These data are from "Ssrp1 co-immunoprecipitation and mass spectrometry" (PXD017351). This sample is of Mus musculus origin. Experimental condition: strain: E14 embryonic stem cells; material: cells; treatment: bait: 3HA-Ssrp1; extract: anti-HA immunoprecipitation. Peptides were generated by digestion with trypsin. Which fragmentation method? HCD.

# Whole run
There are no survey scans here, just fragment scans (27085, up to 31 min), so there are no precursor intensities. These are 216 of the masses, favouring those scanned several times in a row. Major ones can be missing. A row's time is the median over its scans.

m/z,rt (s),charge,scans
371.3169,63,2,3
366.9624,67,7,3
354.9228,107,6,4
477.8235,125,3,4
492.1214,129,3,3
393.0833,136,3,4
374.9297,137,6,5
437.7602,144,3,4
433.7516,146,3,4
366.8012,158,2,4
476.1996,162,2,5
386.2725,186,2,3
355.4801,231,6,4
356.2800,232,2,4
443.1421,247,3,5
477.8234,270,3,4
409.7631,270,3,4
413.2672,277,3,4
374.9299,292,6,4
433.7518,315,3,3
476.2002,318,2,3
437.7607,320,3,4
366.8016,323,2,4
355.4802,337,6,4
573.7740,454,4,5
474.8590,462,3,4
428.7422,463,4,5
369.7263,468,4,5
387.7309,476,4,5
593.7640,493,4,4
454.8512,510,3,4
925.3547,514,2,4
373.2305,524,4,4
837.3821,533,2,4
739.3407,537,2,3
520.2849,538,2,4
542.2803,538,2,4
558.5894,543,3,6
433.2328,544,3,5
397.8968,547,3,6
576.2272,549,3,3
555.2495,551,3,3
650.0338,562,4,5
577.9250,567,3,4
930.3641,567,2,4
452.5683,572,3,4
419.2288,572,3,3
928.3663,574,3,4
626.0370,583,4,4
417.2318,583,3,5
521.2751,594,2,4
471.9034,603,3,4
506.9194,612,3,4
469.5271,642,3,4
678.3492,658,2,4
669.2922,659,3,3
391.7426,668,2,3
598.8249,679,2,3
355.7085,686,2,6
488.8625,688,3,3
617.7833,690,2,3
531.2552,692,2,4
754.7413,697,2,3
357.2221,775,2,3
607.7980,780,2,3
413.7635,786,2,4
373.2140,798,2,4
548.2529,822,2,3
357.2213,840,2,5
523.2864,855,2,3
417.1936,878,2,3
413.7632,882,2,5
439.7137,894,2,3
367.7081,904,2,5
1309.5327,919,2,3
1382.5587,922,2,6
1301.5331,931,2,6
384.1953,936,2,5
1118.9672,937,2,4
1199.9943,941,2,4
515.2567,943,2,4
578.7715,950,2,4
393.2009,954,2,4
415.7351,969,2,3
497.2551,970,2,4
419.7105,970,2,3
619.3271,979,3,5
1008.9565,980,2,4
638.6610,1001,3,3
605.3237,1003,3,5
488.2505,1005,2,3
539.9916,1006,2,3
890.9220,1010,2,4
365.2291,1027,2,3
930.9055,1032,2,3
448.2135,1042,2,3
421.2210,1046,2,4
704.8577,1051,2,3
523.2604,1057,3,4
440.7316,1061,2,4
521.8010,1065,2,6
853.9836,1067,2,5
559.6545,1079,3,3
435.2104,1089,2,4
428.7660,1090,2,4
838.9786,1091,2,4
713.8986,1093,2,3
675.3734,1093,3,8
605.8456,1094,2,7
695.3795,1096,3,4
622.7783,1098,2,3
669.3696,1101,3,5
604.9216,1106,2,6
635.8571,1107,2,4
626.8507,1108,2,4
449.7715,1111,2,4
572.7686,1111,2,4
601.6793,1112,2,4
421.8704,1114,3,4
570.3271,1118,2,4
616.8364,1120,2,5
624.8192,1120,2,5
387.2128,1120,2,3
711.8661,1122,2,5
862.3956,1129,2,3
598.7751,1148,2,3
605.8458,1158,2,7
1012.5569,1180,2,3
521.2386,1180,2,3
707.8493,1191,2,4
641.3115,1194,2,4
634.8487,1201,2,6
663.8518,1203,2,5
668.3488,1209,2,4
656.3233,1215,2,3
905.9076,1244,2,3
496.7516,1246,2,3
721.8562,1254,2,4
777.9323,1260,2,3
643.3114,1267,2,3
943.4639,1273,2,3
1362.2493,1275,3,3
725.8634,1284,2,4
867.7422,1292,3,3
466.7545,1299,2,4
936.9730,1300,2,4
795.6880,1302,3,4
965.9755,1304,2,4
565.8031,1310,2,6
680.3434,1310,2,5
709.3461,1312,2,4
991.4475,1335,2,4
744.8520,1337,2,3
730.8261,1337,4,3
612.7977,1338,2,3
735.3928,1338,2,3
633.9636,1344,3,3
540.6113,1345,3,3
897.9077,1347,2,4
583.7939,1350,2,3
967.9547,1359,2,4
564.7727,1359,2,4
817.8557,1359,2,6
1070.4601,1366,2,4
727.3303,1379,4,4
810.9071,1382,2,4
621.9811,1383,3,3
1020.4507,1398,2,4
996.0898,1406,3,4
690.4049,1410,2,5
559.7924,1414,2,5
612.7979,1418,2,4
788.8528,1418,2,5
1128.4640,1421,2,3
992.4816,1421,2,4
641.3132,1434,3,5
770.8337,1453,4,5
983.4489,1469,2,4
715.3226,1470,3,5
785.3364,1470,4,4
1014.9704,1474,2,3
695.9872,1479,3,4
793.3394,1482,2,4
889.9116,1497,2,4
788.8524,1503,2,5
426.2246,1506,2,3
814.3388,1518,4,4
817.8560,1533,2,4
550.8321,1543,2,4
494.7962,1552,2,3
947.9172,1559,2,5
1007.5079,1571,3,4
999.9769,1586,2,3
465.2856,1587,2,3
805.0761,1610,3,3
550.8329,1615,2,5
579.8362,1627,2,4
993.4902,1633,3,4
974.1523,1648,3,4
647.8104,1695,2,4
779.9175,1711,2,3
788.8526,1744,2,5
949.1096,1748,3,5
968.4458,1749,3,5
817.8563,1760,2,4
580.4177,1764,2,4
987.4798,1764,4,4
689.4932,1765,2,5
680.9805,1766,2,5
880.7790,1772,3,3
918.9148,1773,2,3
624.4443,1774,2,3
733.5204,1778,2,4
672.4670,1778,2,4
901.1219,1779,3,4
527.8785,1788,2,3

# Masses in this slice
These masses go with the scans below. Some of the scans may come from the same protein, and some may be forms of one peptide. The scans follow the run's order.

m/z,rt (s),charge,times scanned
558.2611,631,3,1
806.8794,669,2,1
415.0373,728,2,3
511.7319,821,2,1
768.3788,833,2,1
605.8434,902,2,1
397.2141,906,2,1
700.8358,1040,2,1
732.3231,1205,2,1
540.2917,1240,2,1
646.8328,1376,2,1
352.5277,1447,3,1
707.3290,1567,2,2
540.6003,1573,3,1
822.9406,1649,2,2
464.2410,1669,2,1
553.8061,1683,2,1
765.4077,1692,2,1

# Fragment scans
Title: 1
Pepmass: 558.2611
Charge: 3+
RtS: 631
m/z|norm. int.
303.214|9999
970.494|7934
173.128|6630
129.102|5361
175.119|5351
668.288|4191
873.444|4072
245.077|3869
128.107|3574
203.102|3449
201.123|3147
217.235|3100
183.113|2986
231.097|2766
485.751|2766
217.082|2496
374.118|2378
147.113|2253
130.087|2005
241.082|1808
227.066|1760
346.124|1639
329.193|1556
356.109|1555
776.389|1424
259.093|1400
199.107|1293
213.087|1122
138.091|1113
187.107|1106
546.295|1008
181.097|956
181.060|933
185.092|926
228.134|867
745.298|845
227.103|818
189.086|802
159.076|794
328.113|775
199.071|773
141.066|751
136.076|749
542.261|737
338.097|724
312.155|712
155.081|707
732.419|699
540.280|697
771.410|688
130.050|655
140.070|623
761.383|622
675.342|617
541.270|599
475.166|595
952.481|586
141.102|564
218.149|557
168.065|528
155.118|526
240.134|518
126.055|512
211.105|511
Sequences that fit:
  VTEDEEPPTEQDKR: 99%
Peaks accounted for:
a2	173.128
y1	175.119
int(PT-H2O)	181.097
b2-H2O	183.113
int(PT)	199.107
b2	201.123
int(TE-CO)	203.102
int(TE-H2O)	213.087
int(ED-CO)	217.082
int(ED-H2O)	227.066
int(EP)	227.103
int(TE)	231.097
int(EE-H2O)	241.082
int(ED)	245.077
int(EE)	259.093
y2	303.214
b3-H2O	312.155
int(TED-H2O)	328.113
int(TED)	346.124
int(EDE-H2O)	356.109
int(EDE)	374.118
int(TEDE)	475.166
y8^2+	485.751
y9-H2O^2+	541.270
y4	546.295
int(PPTEQD)	668.288
y5	675.342
y6	776.389
y7	873.444
y8-H2O	952.481
y8	970.494

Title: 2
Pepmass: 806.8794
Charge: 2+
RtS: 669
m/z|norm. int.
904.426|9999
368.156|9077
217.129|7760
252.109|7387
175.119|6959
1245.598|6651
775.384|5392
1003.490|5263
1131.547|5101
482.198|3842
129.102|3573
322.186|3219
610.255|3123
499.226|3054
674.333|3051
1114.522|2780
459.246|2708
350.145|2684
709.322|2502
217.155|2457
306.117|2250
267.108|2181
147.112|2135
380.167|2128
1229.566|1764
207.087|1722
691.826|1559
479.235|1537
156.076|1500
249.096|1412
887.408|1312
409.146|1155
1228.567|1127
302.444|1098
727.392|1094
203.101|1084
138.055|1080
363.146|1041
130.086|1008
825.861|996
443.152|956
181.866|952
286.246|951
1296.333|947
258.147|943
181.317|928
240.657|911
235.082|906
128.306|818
Sequences that fit:
  TEHNQVETSQHFR: 99%
Peaks accounted for:
y1	175.119
a2	203.101
int(EH-H2O)	249.096
int(HN)	252.109
int(EH)	267.108
y2	322.186
b3-H2O	350.145
b3	368.156
int(HNQ)	380.167
y3	459.246
int(HNQV)	479.235
b4	482.198
b5	610.255
y5	674.333
y11^2+	691.826
b6	709.322
y6	775.384
y7-NH3	887.408
y7	904.426
y8	1003.490
y9-NH3	1114.522
y9	1131.547
y10-NH3	1228.567
y10	1245.598

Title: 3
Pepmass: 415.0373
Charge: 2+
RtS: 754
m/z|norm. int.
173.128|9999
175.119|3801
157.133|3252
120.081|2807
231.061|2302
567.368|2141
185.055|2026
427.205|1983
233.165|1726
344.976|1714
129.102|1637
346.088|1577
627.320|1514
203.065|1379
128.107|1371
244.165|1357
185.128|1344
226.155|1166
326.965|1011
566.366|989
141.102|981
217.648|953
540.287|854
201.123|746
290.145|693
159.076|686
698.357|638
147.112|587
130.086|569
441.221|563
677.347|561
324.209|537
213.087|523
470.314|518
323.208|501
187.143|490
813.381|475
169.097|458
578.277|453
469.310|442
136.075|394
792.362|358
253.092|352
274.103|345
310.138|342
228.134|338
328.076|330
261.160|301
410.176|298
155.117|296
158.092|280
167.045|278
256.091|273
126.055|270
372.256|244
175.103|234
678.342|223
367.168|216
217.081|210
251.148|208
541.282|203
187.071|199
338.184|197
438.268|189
Sequences that fit: no peptide assigned

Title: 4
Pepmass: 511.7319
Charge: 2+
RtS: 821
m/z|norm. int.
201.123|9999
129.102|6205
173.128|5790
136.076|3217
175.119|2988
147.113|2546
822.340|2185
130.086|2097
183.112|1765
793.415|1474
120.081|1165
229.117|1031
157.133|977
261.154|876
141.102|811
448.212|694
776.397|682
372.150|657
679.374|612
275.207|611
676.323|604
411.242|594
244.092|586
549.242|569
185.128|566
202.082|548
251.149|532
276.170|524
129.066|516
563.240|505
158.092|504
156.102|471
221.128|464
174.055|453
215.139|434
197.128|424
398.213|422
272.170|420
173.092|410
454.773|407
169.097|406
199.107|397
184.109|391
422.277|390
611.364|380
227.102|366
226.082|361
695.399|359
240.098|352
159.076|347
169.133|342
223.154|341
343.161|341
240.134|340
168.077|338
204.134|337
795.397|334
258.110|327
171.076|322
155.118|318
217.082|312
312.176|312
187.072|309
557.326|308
Sequences that fit:
  SIGTDNVC[+58.0055]R: 85%
  something else: 15%
Peaks accounted for:
y1-NH3	158.092
a2	173.128
y1	175.119
b2-H2O	183.112
b2	201.123
b3-H2O	240.134
y4	549.242
y7	822.340

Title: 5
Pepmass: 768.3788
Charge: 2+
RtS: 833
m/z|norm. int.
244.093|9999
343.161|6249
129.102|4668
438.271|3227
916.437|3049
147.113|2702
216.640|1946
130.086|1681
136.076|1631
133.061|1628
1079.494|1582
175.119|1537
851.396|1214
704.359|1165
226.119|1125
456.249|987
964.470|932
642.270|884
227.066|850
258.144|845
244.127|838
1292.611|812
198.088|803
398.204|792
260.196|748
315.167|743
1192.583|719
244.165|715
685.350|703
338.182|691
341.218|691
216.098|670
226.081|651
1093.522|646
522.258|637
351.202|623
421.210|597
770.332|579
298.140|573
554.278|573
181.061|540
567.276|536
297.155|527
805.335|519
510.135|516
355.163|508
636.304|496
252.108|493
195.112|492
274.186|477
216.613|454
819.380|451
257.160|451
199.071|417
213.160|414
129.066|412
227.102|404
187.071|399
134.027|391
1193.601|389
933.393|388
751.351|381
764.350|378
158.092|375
Sequences that fit:
  KDAQELSQNTC[+58.0055]IK: 90%
Peaks accounted for:
y1-H2O	129.102
y1-NH3	130.086
y1	147.113
b2-H2O	226.119
b2-NH3	227.102
b2	244.127
y2	260.196
b3-H2O	297.155
b3-NH3	298.140
b3	315.167
y3	421.210
y4	522.258
y5	636.304
b6	685.350
y6	764.350
y7	851.396
y8	964.470
y9	1093.522
y11	1292.611

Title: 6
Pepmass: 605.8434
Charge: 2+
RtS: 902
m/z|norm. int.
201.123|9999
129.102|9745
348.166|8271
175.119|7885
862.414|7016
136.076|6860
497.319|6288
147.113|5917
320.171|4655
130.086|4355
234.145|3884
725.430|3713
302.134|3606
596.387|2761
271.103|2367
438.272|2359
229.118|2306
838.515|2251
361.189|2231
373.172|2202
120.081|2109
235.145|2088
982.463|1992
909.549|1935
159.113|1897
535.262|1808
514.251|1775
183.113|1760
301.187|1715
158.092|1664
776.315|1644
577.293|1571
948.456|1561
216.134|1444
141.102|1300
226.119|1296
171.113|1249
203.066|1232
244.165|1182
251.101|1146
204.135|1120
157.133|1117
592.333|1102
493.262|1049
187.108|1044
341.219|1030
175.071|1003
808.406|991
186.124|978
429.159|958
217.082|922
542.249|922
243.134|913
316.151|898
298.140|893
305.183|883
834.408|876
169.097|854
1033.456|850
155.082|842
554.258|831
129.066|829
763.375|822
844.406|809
Sequences that fit:
  SDVALEVPPKR: 99%
Peaks accounted for:
y1-NH3	158.092
a2	175.071
y1	175.119
b2	203.066
b3	302.134
b4	373.172
y4	497.319
y5	596.387
y6	725.430
y7	838.515
y8	909.549
Probable second peptide in the scan: DLSSSDLSTASK, 2+, precursor 605.80. Ions: y1 147.113, b2 229.118, y2 234.145, y3 305.183, b3 316.151, y5 493.262, y8 808.406, y10 982.463

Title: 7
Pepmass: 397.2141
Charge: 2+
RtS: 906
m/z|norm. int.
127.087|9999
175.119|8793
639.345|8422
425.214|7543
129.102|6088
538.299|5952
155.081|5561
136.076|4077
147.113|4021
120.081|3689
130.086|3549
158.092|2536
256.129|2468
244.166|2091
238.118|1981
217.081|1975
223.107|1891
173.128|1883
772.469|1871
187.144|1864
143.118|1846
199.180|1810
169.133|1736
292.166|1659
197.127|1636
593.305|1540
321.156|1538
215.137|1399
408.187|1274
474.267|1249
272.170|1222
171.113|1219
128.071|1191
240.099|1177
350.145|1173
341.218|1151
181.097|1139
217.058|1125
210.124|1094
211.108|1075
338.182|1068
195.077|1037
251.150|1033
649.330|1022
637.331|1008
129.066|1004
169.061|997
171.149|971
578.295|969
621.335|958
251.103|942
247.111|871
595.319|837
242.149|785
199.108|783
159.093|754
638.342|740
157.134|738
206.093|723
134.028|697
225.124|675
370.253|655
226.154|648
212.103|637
Sequences that fit:
  GPTLSYR: 85%
  something else: 15%
Peaks accounted for:
a2	127.087
immonium Y	136.076
b2	155.081
y1-NH3	158.092
int(PT-CO)	171.113
y1	175.119
int(PT-H2O)	181.097
int(TL-CO)	187.144
int(TL-H2O)	197.127
int(PT)	199.108
int(TL)	215.137
int(SY-CO)	223.107
b3-H2O	238.118
int(SY)	251.103
b3	256.129
y2-NH3	321.156
y2	338.182
y3-NH3	408.187
y3	425.214
y4	538.299
y5-H2O	621.335
y5	639.345

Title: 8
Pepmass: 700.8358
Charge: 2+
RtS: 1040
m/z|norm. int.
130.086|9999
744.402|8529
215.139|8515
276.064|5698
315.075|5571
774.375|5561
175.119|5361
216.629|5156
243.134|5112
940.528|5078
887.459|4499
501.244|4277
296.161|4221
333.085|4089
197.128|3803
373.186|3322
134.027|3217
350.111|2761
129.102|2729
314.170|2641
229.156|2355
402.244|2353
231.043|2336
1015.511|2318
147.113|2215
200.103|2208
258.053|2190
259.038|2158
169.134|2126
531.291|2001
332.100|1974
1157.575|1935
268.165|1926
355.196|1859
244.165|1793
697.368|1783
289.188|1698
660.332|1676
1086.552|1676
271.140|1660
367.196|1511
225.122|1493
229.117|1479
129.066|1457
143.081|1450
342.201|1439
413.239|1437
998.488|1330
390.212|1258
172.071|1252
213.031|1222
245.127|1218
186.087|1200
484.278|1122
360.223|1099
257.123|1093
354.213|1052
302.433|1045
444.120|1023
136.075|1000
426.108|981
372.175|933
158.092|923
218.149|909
Sequences that fit:
  C[+58.0055]NGQPVPFQQPK: 90%
Peaks accounted for:
y1-H2O	129.102
y1-NH3	130.086
a1	134.027
y1	147.113
y2	244.165
b2-H2O	258.053
b2-NH3	259.038
b2	276.064
b3-H2O	315.075
b3	333.085
y3-H2O	354.213
y3-NH3	355.196
int(PFQ)	373.186
b4-NH3	444.120
int(PFQQ)	501.244
int(PVPFQQ)	697.368
y6	744.402
y8	940.528

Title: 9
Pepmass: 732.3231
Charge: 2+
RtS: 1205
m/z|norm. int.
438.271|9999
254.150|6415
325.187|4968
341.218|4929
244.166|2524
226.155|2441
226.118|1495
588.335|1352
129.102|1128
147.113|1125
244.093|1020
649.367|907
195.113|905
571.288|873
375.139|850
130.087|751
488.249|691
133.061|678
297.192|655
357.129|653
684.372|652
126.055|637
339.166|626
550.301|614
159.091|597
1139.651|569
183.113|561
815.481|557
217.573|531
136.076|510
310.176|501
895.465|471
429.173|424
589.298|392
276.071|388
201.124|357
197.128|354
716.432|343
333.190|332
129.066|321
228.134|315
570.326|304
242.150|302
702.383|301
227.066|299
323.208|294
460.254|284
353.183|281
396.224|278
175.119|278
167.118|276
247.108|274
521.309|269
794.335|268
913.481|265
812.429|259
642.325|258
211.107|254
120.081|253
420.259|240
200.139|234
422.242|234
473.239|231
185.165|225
Sequences that fit:
  DQNALQHC[+58.0055]YWK: 90%
Peaks accounted for:
y1-H2O	129.102
y1-NH3	130.087
immonium Y	136.076
y1	147.113
immonium W	159.091
b2-NH3	227.066
b2	244.093
y2	333.190
b4	429.173
y5	794.335

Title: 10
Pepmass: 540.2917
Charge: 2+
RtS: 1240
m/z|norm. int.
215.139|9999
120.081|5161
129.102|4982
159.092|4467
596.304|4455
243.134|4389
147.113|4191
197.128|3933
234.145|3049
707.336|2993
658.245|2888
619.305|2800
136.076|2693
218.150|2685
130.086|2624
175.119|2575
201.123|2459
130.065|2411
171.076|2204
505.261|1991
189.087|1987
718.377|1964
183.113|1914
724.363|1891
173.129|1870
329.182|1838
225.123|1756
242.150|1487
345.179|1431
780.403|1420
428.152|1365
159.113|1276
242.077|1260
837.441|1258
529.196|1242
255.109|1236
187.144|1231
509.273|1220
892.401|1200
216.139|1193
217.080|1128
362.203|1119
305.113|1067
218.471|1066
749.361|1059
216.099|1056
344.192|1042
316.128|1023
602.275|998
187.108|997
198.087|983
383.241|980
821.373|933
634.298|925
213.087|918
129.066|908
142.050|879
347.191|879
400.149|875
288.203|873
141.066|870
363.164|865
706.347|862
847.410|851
Sequences that fit:
  ELLQSFQSK: 99%
Peaks accounted for:
immonium F	120.081
y1-H2O	129.102
y1-NH3	130.086
y1	147.113
a2	215.139
b2-H2O	225.123
y2	234.145
b2	243.134
int(LQS)	329.182
y3-H2O	344.192
y3-NH3	345.179
y3	362.203
int(QSF)	363.164
y4	509.273
y5	596.304
y6-H2O	706.347
y6-NH3	707.336
b6	718.377
y6	724.363
y7	837.441

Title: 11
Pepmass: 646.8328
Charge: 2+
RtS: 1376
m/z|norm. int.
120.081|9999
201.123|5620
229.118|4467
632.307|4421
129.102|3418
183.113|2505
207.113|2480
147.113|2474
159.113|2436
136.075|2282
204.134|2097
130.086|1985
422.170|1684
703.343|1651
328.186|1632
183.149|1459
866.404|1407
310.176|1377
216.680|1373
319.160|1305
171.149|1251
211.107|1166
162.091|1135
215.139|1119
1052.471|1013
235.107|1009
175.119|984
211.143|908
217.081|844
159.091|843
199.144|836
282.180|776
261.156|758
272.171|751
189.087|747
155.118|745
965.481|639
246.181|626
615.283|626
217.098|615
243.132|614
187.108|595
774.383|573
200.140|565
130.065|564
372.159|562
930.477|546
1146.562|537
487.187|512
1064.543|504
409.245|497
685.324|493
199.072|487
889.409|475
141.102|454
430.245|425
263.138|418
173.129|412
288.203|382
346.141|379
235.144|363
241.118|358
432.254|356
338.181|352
Sequences that fit:
  EVVVYAPLC[+58.0055]NK: 90%
Peaks accounted for:
y1-H2O	129.102
y1-NH3	130.086
immonium Y	136.075
y1	147.113
a2	201.123
b2-H2O	211.107
b2	229.118
y2	261.156
int(APL)	282.180
b3-H2O	310.176
b3	328.186
int(PLC[+58.0055])	372.159
b4-H2O	409.245
y3	422.170
y5-NH3	615.283
y5	632.307
y6	703.343
y7	866.404
y8	965.481
y9	1064.543

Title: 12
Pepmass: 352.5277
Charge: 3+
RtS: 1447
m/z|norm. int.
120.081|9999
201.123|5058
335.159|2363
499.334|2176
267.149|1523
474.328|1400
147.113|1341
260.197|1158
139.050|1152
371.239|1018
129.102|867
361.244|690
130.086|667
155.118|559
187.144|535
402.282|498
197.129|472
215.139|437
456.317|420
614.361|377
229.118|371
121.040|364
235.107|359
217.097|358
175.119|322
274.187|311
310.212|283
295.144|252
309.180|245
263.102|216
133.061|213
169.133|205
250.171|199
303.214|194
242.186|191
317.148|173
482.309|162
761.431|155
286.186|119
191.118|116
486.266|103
Sequences that fit:
  FFFDPVRK: 99%
Peaks accounted for:
immonium F	120.081
y1-H2O	129.102
y1-NH3	130.086
y1	147.113
int(PV-CO)	169.133
int(PV)	197.129
int(FD-CO)	235.107
y4^2+	250.171
int(FD)	263.102
a2	267.149
y2-NH3	286.186
b2	295.144
y2	303.214
y3	402.282
y4-NH3	482.309
y4	499.334
y5	614.361
y6	761.431

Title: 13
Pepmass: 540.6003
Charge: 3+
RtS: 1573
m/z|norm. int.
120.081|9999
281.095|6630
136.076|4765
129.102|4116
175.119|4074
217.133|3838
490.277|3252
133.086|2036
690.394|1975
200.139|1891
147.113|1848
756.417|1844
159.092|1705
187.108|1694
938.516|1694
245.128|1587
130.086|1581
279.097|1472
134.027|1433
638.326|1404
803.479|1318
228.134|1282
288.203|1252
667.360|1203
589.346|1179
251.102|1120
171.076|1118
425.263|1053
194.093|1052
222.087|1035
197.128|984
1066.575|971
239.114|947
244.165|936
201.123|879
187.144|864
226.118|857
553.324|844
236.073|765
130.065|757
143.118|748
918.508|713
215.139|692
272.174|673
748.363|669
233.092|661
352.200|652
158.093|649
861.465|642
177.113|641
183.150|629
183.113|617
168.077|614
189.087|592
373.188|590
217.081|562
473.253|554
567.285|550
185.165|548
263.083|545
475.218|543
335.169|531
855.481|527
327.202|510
Sequences that fit:
  C[+58.0055]FPFQGTLNQHLR with an M+1 precursor: 90%
Peaks accounted for:
immonium F	120.081
a1	134.027
y1-NH3	158.093
y1	175.119
a2	281.095
y2	288.203
int(PFQ)	373.188
y3	425.263
y4	553.324
y5	667.360
y8	938.516
y9	1066.575

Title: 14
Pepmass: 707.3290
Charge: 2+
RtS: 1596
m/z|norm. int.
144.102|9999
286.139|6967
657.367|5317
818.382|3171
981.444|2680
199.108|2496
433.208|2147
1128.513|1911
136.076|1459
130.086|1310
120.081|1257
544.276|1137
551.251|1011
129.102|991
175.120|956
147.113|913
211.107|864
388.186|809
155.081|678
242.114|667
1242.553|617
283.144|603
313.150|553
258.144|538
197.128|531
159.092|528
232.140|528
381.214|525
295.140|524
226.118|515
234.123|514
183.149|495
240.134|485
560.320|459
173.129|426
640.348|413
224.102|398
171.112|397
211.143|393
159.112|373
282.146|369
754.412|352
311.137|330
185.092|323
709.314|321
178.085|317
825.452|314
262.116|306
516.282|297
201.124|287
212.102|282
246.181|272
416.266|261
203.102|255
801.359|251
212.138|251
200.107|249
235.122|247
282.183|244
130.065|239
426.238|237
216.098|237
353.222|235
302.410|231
Sequences that fit: not identified

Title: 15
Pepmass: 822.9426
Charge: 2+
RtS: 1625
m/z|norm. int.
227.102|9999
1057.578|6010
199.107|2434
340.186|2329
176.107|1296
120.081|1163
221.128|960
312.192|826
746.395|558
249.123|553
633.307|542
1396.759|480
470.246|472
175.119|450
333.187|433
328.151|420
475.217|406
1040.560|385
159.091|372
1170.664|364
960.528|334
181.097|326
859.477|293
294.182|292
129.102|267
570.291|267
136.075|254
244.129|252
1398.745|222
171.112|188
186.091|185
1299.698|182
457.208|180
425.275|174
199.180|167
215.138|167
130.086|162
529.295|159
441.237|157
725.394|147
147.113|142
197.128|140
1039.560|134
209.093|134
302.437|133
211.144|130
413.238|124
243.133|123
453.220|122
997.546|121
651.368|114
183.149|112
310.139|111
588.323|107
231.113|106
Sequences that fit:
  FTPEIPTLLYHGTR: 99%
Peaks accounted for:
immonium F	120.081
immonium Y	136.075
int(TP-CO)	171.112
y1	175.119
int(TP-H2O)	181.097
int(IP-CO)	183.149
int(TL-H2O)	197.128
int(TP)	199.107
int(PE-H2O)	209.093
int(IP)	211.144
int(TL)	215.138
a2	221.128
int(PE)	227.102
b2-H2O	231.113
int(EI)	243.133
b2	249.123
int(IPT-H2O)	294.182
int(TPE-H2O)	310.139
int(IPT)	312.192
int(TPE)	328.151
y3	333.187
int(PEI)	340.186
int(IPTL)	425.275
int(TPEI)	441.237
y4-NH3	453.220
b4-H2O	457.208
y4	470.246
b4	475.217
y9^2+	529.295
b5-H2O	570.291
y5	633.307
int(PEIPTL)	651.368
int(PTLLYH)	725.394
y6	746.395
y7	859.477
y8	960.528
y9-H2O	1039.560
y9-NH3	1040.560
y9	1057.578
y10	1170.664
y11	1299.698
y12	1396.759

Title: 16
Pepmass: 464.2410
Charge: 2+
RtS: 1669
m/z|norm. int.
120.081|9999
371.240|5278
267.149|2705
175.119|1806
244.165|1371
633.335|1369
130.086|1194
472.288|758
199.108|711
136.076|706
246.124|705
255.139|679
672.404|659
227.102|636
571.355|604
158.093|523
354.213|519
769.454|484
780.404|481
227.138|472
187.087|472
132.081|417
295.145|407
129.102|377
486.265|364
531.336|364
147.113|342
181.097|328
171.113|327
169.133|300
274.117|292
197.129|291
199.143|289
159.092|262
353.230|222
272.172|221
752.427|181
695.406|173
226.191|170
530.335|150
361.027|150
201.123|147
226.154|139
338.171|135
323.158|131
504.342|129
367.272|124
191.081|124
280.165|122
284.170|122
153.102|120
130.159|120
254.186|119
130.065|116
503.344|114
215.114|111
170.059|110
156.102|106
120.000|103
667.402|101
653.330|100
Compared with scan 12, the neutral mass is about 128.09 Da lighter. The peaks in common include scan 12's b2. Shifted by that mass: that scan's y2 to 175.119 (y1 here), y4 to 371.240 (y3 here), y5 to 486.265 (y4 here), y6 to 633.335 (y5 here).
Sequences that fit:
  FFFDPVR: 98%
Peaks accounted for:
immonium F	120.081
y1-NH3	158.093
int(PV-CO)	169.133
y1	175.119
int(PV)	197.129
a2	267.149
b2	295.145
y3-H2O	353.230
y3-NH3	354.213
y3	371.240
y4	486.265
y5	633.335
y6	780.404

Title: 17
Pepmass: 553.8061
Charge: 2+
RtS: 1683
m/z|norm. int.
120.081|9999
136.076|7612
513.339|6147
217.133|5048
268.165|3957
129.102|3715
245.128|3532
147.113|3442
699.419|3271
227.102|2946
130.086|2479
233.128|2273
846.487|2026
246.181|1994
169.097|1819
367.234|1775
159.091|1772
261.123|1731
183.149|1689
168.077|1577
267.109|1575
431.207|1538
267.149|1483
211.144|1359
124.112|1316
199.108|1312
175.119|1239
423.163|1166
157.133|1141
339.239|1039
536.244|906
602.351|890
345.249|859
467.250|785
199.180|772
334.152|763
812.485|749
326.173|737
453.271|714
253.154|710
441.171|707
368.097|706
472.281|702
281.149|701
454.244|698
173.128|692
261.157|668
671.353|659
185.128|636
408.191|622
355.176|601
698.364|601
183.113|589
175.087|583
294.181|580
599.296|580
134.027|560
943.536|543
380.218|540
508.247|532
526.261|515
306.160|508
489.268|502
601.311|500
Sequences that fit:
  YPFWPAVVK: 99%
Peaks accounted for:
immonium F	120.081
y1-H2O	129.102
y1-NH3	130.086
immonium Y	136.076
y1	147.113
immonium W	159.091
int(PA)	169.097
int(PF-CO)	217.133
a2	233.128
int(PF)	245.128
y2	246.181
b2	261.123
int(PAV)	268.165
int(FW-CO)	306.160
int(FW)	334.152
y3	345.249
int(WPA)	355.176
int(PAVV)	367.234
b3	408.191
int(PFW)	431.207
int(WPAV)	454.244
y5	513.339
int(PFWPA)	599.296
int(PFWPAV)	698.364
y6	699.419
y7	846.487
y8	943.536

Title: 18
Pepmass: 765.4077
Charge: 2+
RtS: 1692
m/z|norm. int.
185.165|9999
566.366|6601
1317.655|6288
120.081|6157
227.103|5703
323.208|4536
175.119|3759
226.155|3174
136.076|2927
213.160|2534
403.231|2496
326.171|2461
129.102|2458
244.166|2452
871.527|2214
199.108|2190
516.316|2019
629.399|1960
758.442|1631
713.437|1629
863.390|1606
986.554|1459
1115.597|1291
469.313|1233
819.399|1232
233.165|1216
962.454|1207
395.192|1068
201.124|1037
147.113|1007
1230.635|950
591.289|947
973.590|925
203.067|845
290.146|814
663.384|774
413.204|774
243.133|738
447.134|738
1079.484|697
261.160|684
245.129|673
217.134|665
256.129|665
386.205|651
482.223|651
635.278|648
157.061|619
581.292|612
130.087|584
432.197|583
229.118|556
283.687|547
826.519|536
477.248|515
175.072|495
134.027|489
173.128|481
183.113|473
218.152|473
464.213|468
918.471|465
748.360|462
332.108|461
Sequences that fit:
  VISDEDLELLLDR: 99%
Peaks accounted for:
y1	175.119
a2	185.165
b2	213.160
y2	290.146
int(SDE)	332.108
y3-NH3	386.205
y3	403.231
int(SDED)	447.134
y4	516.316
y5	629.399
y6	758.442
y7	871.527
y8	986.554
y9	1115.597
y11	1317.655

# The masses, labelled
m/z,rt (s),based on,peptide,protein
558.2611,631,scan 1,VTEDEEPPTEQDKR,Ipo11
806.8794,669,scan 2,TEHNQVETSQHFR,Tmpo
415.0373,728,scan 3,unassigned,-
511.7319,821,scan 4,SIGTDNVC[+58.0055]R,Ipo11
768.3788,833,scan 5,KDAQELSQNTC[+58.0055]IK,Ddx21
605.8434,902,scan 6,SDVALEVPPKR,Hells
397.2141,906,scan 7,GPTLSYR,Pwwp3a
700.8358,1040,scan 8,C[+58.0055]NGQPVPFQQPK,Hells
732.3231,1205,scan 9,DQNALQHC[+58.0055]YWK,Hells
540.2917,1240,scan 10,ELLQSFQSK,Clu
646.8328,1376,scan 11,EVVVYAPLC[+58.0055]NK,Hells
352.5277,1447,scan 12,FFFDPVRK,Hells
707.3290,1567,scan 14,unassigned,-
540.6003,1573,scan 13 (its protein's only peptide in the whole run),C[+58.0055]FPFQGTLNQHLR with an M+1 precursor,Zbtb34 (rests on one peptide)
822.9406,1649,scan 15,FTPEIPTLLYHGTR,Hells
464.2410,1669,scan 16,FFFDPVR,Hells
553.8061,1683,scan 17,YPFWPAVVK,Pwwp3a
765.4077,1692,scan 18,VISDEDLELLLDR,Hells

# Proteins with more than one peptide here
- Scans 1 and 4: 2 peptides of Importin-11 (Ipo11, Q8K2V6). These scans cover residues 255-263 and 905-918 of its 975 residues.
- Scans 6, 8, 9, 11, 12, 15, 16 and 18: 8 peptides of Lymphocyte-specific helicase (Hells, Q60848). These scans cover residues 180-199, 276-289, 322-332, 437-458 and 774-786 of its 821 residues.
- Scans 7 and 17: 2 peptides of PWWP domain-containing DNA repair factor 3A (Pwwp3a, Q6DID5). These scans cover residues 394-402 and 658-664 of its 682 residues.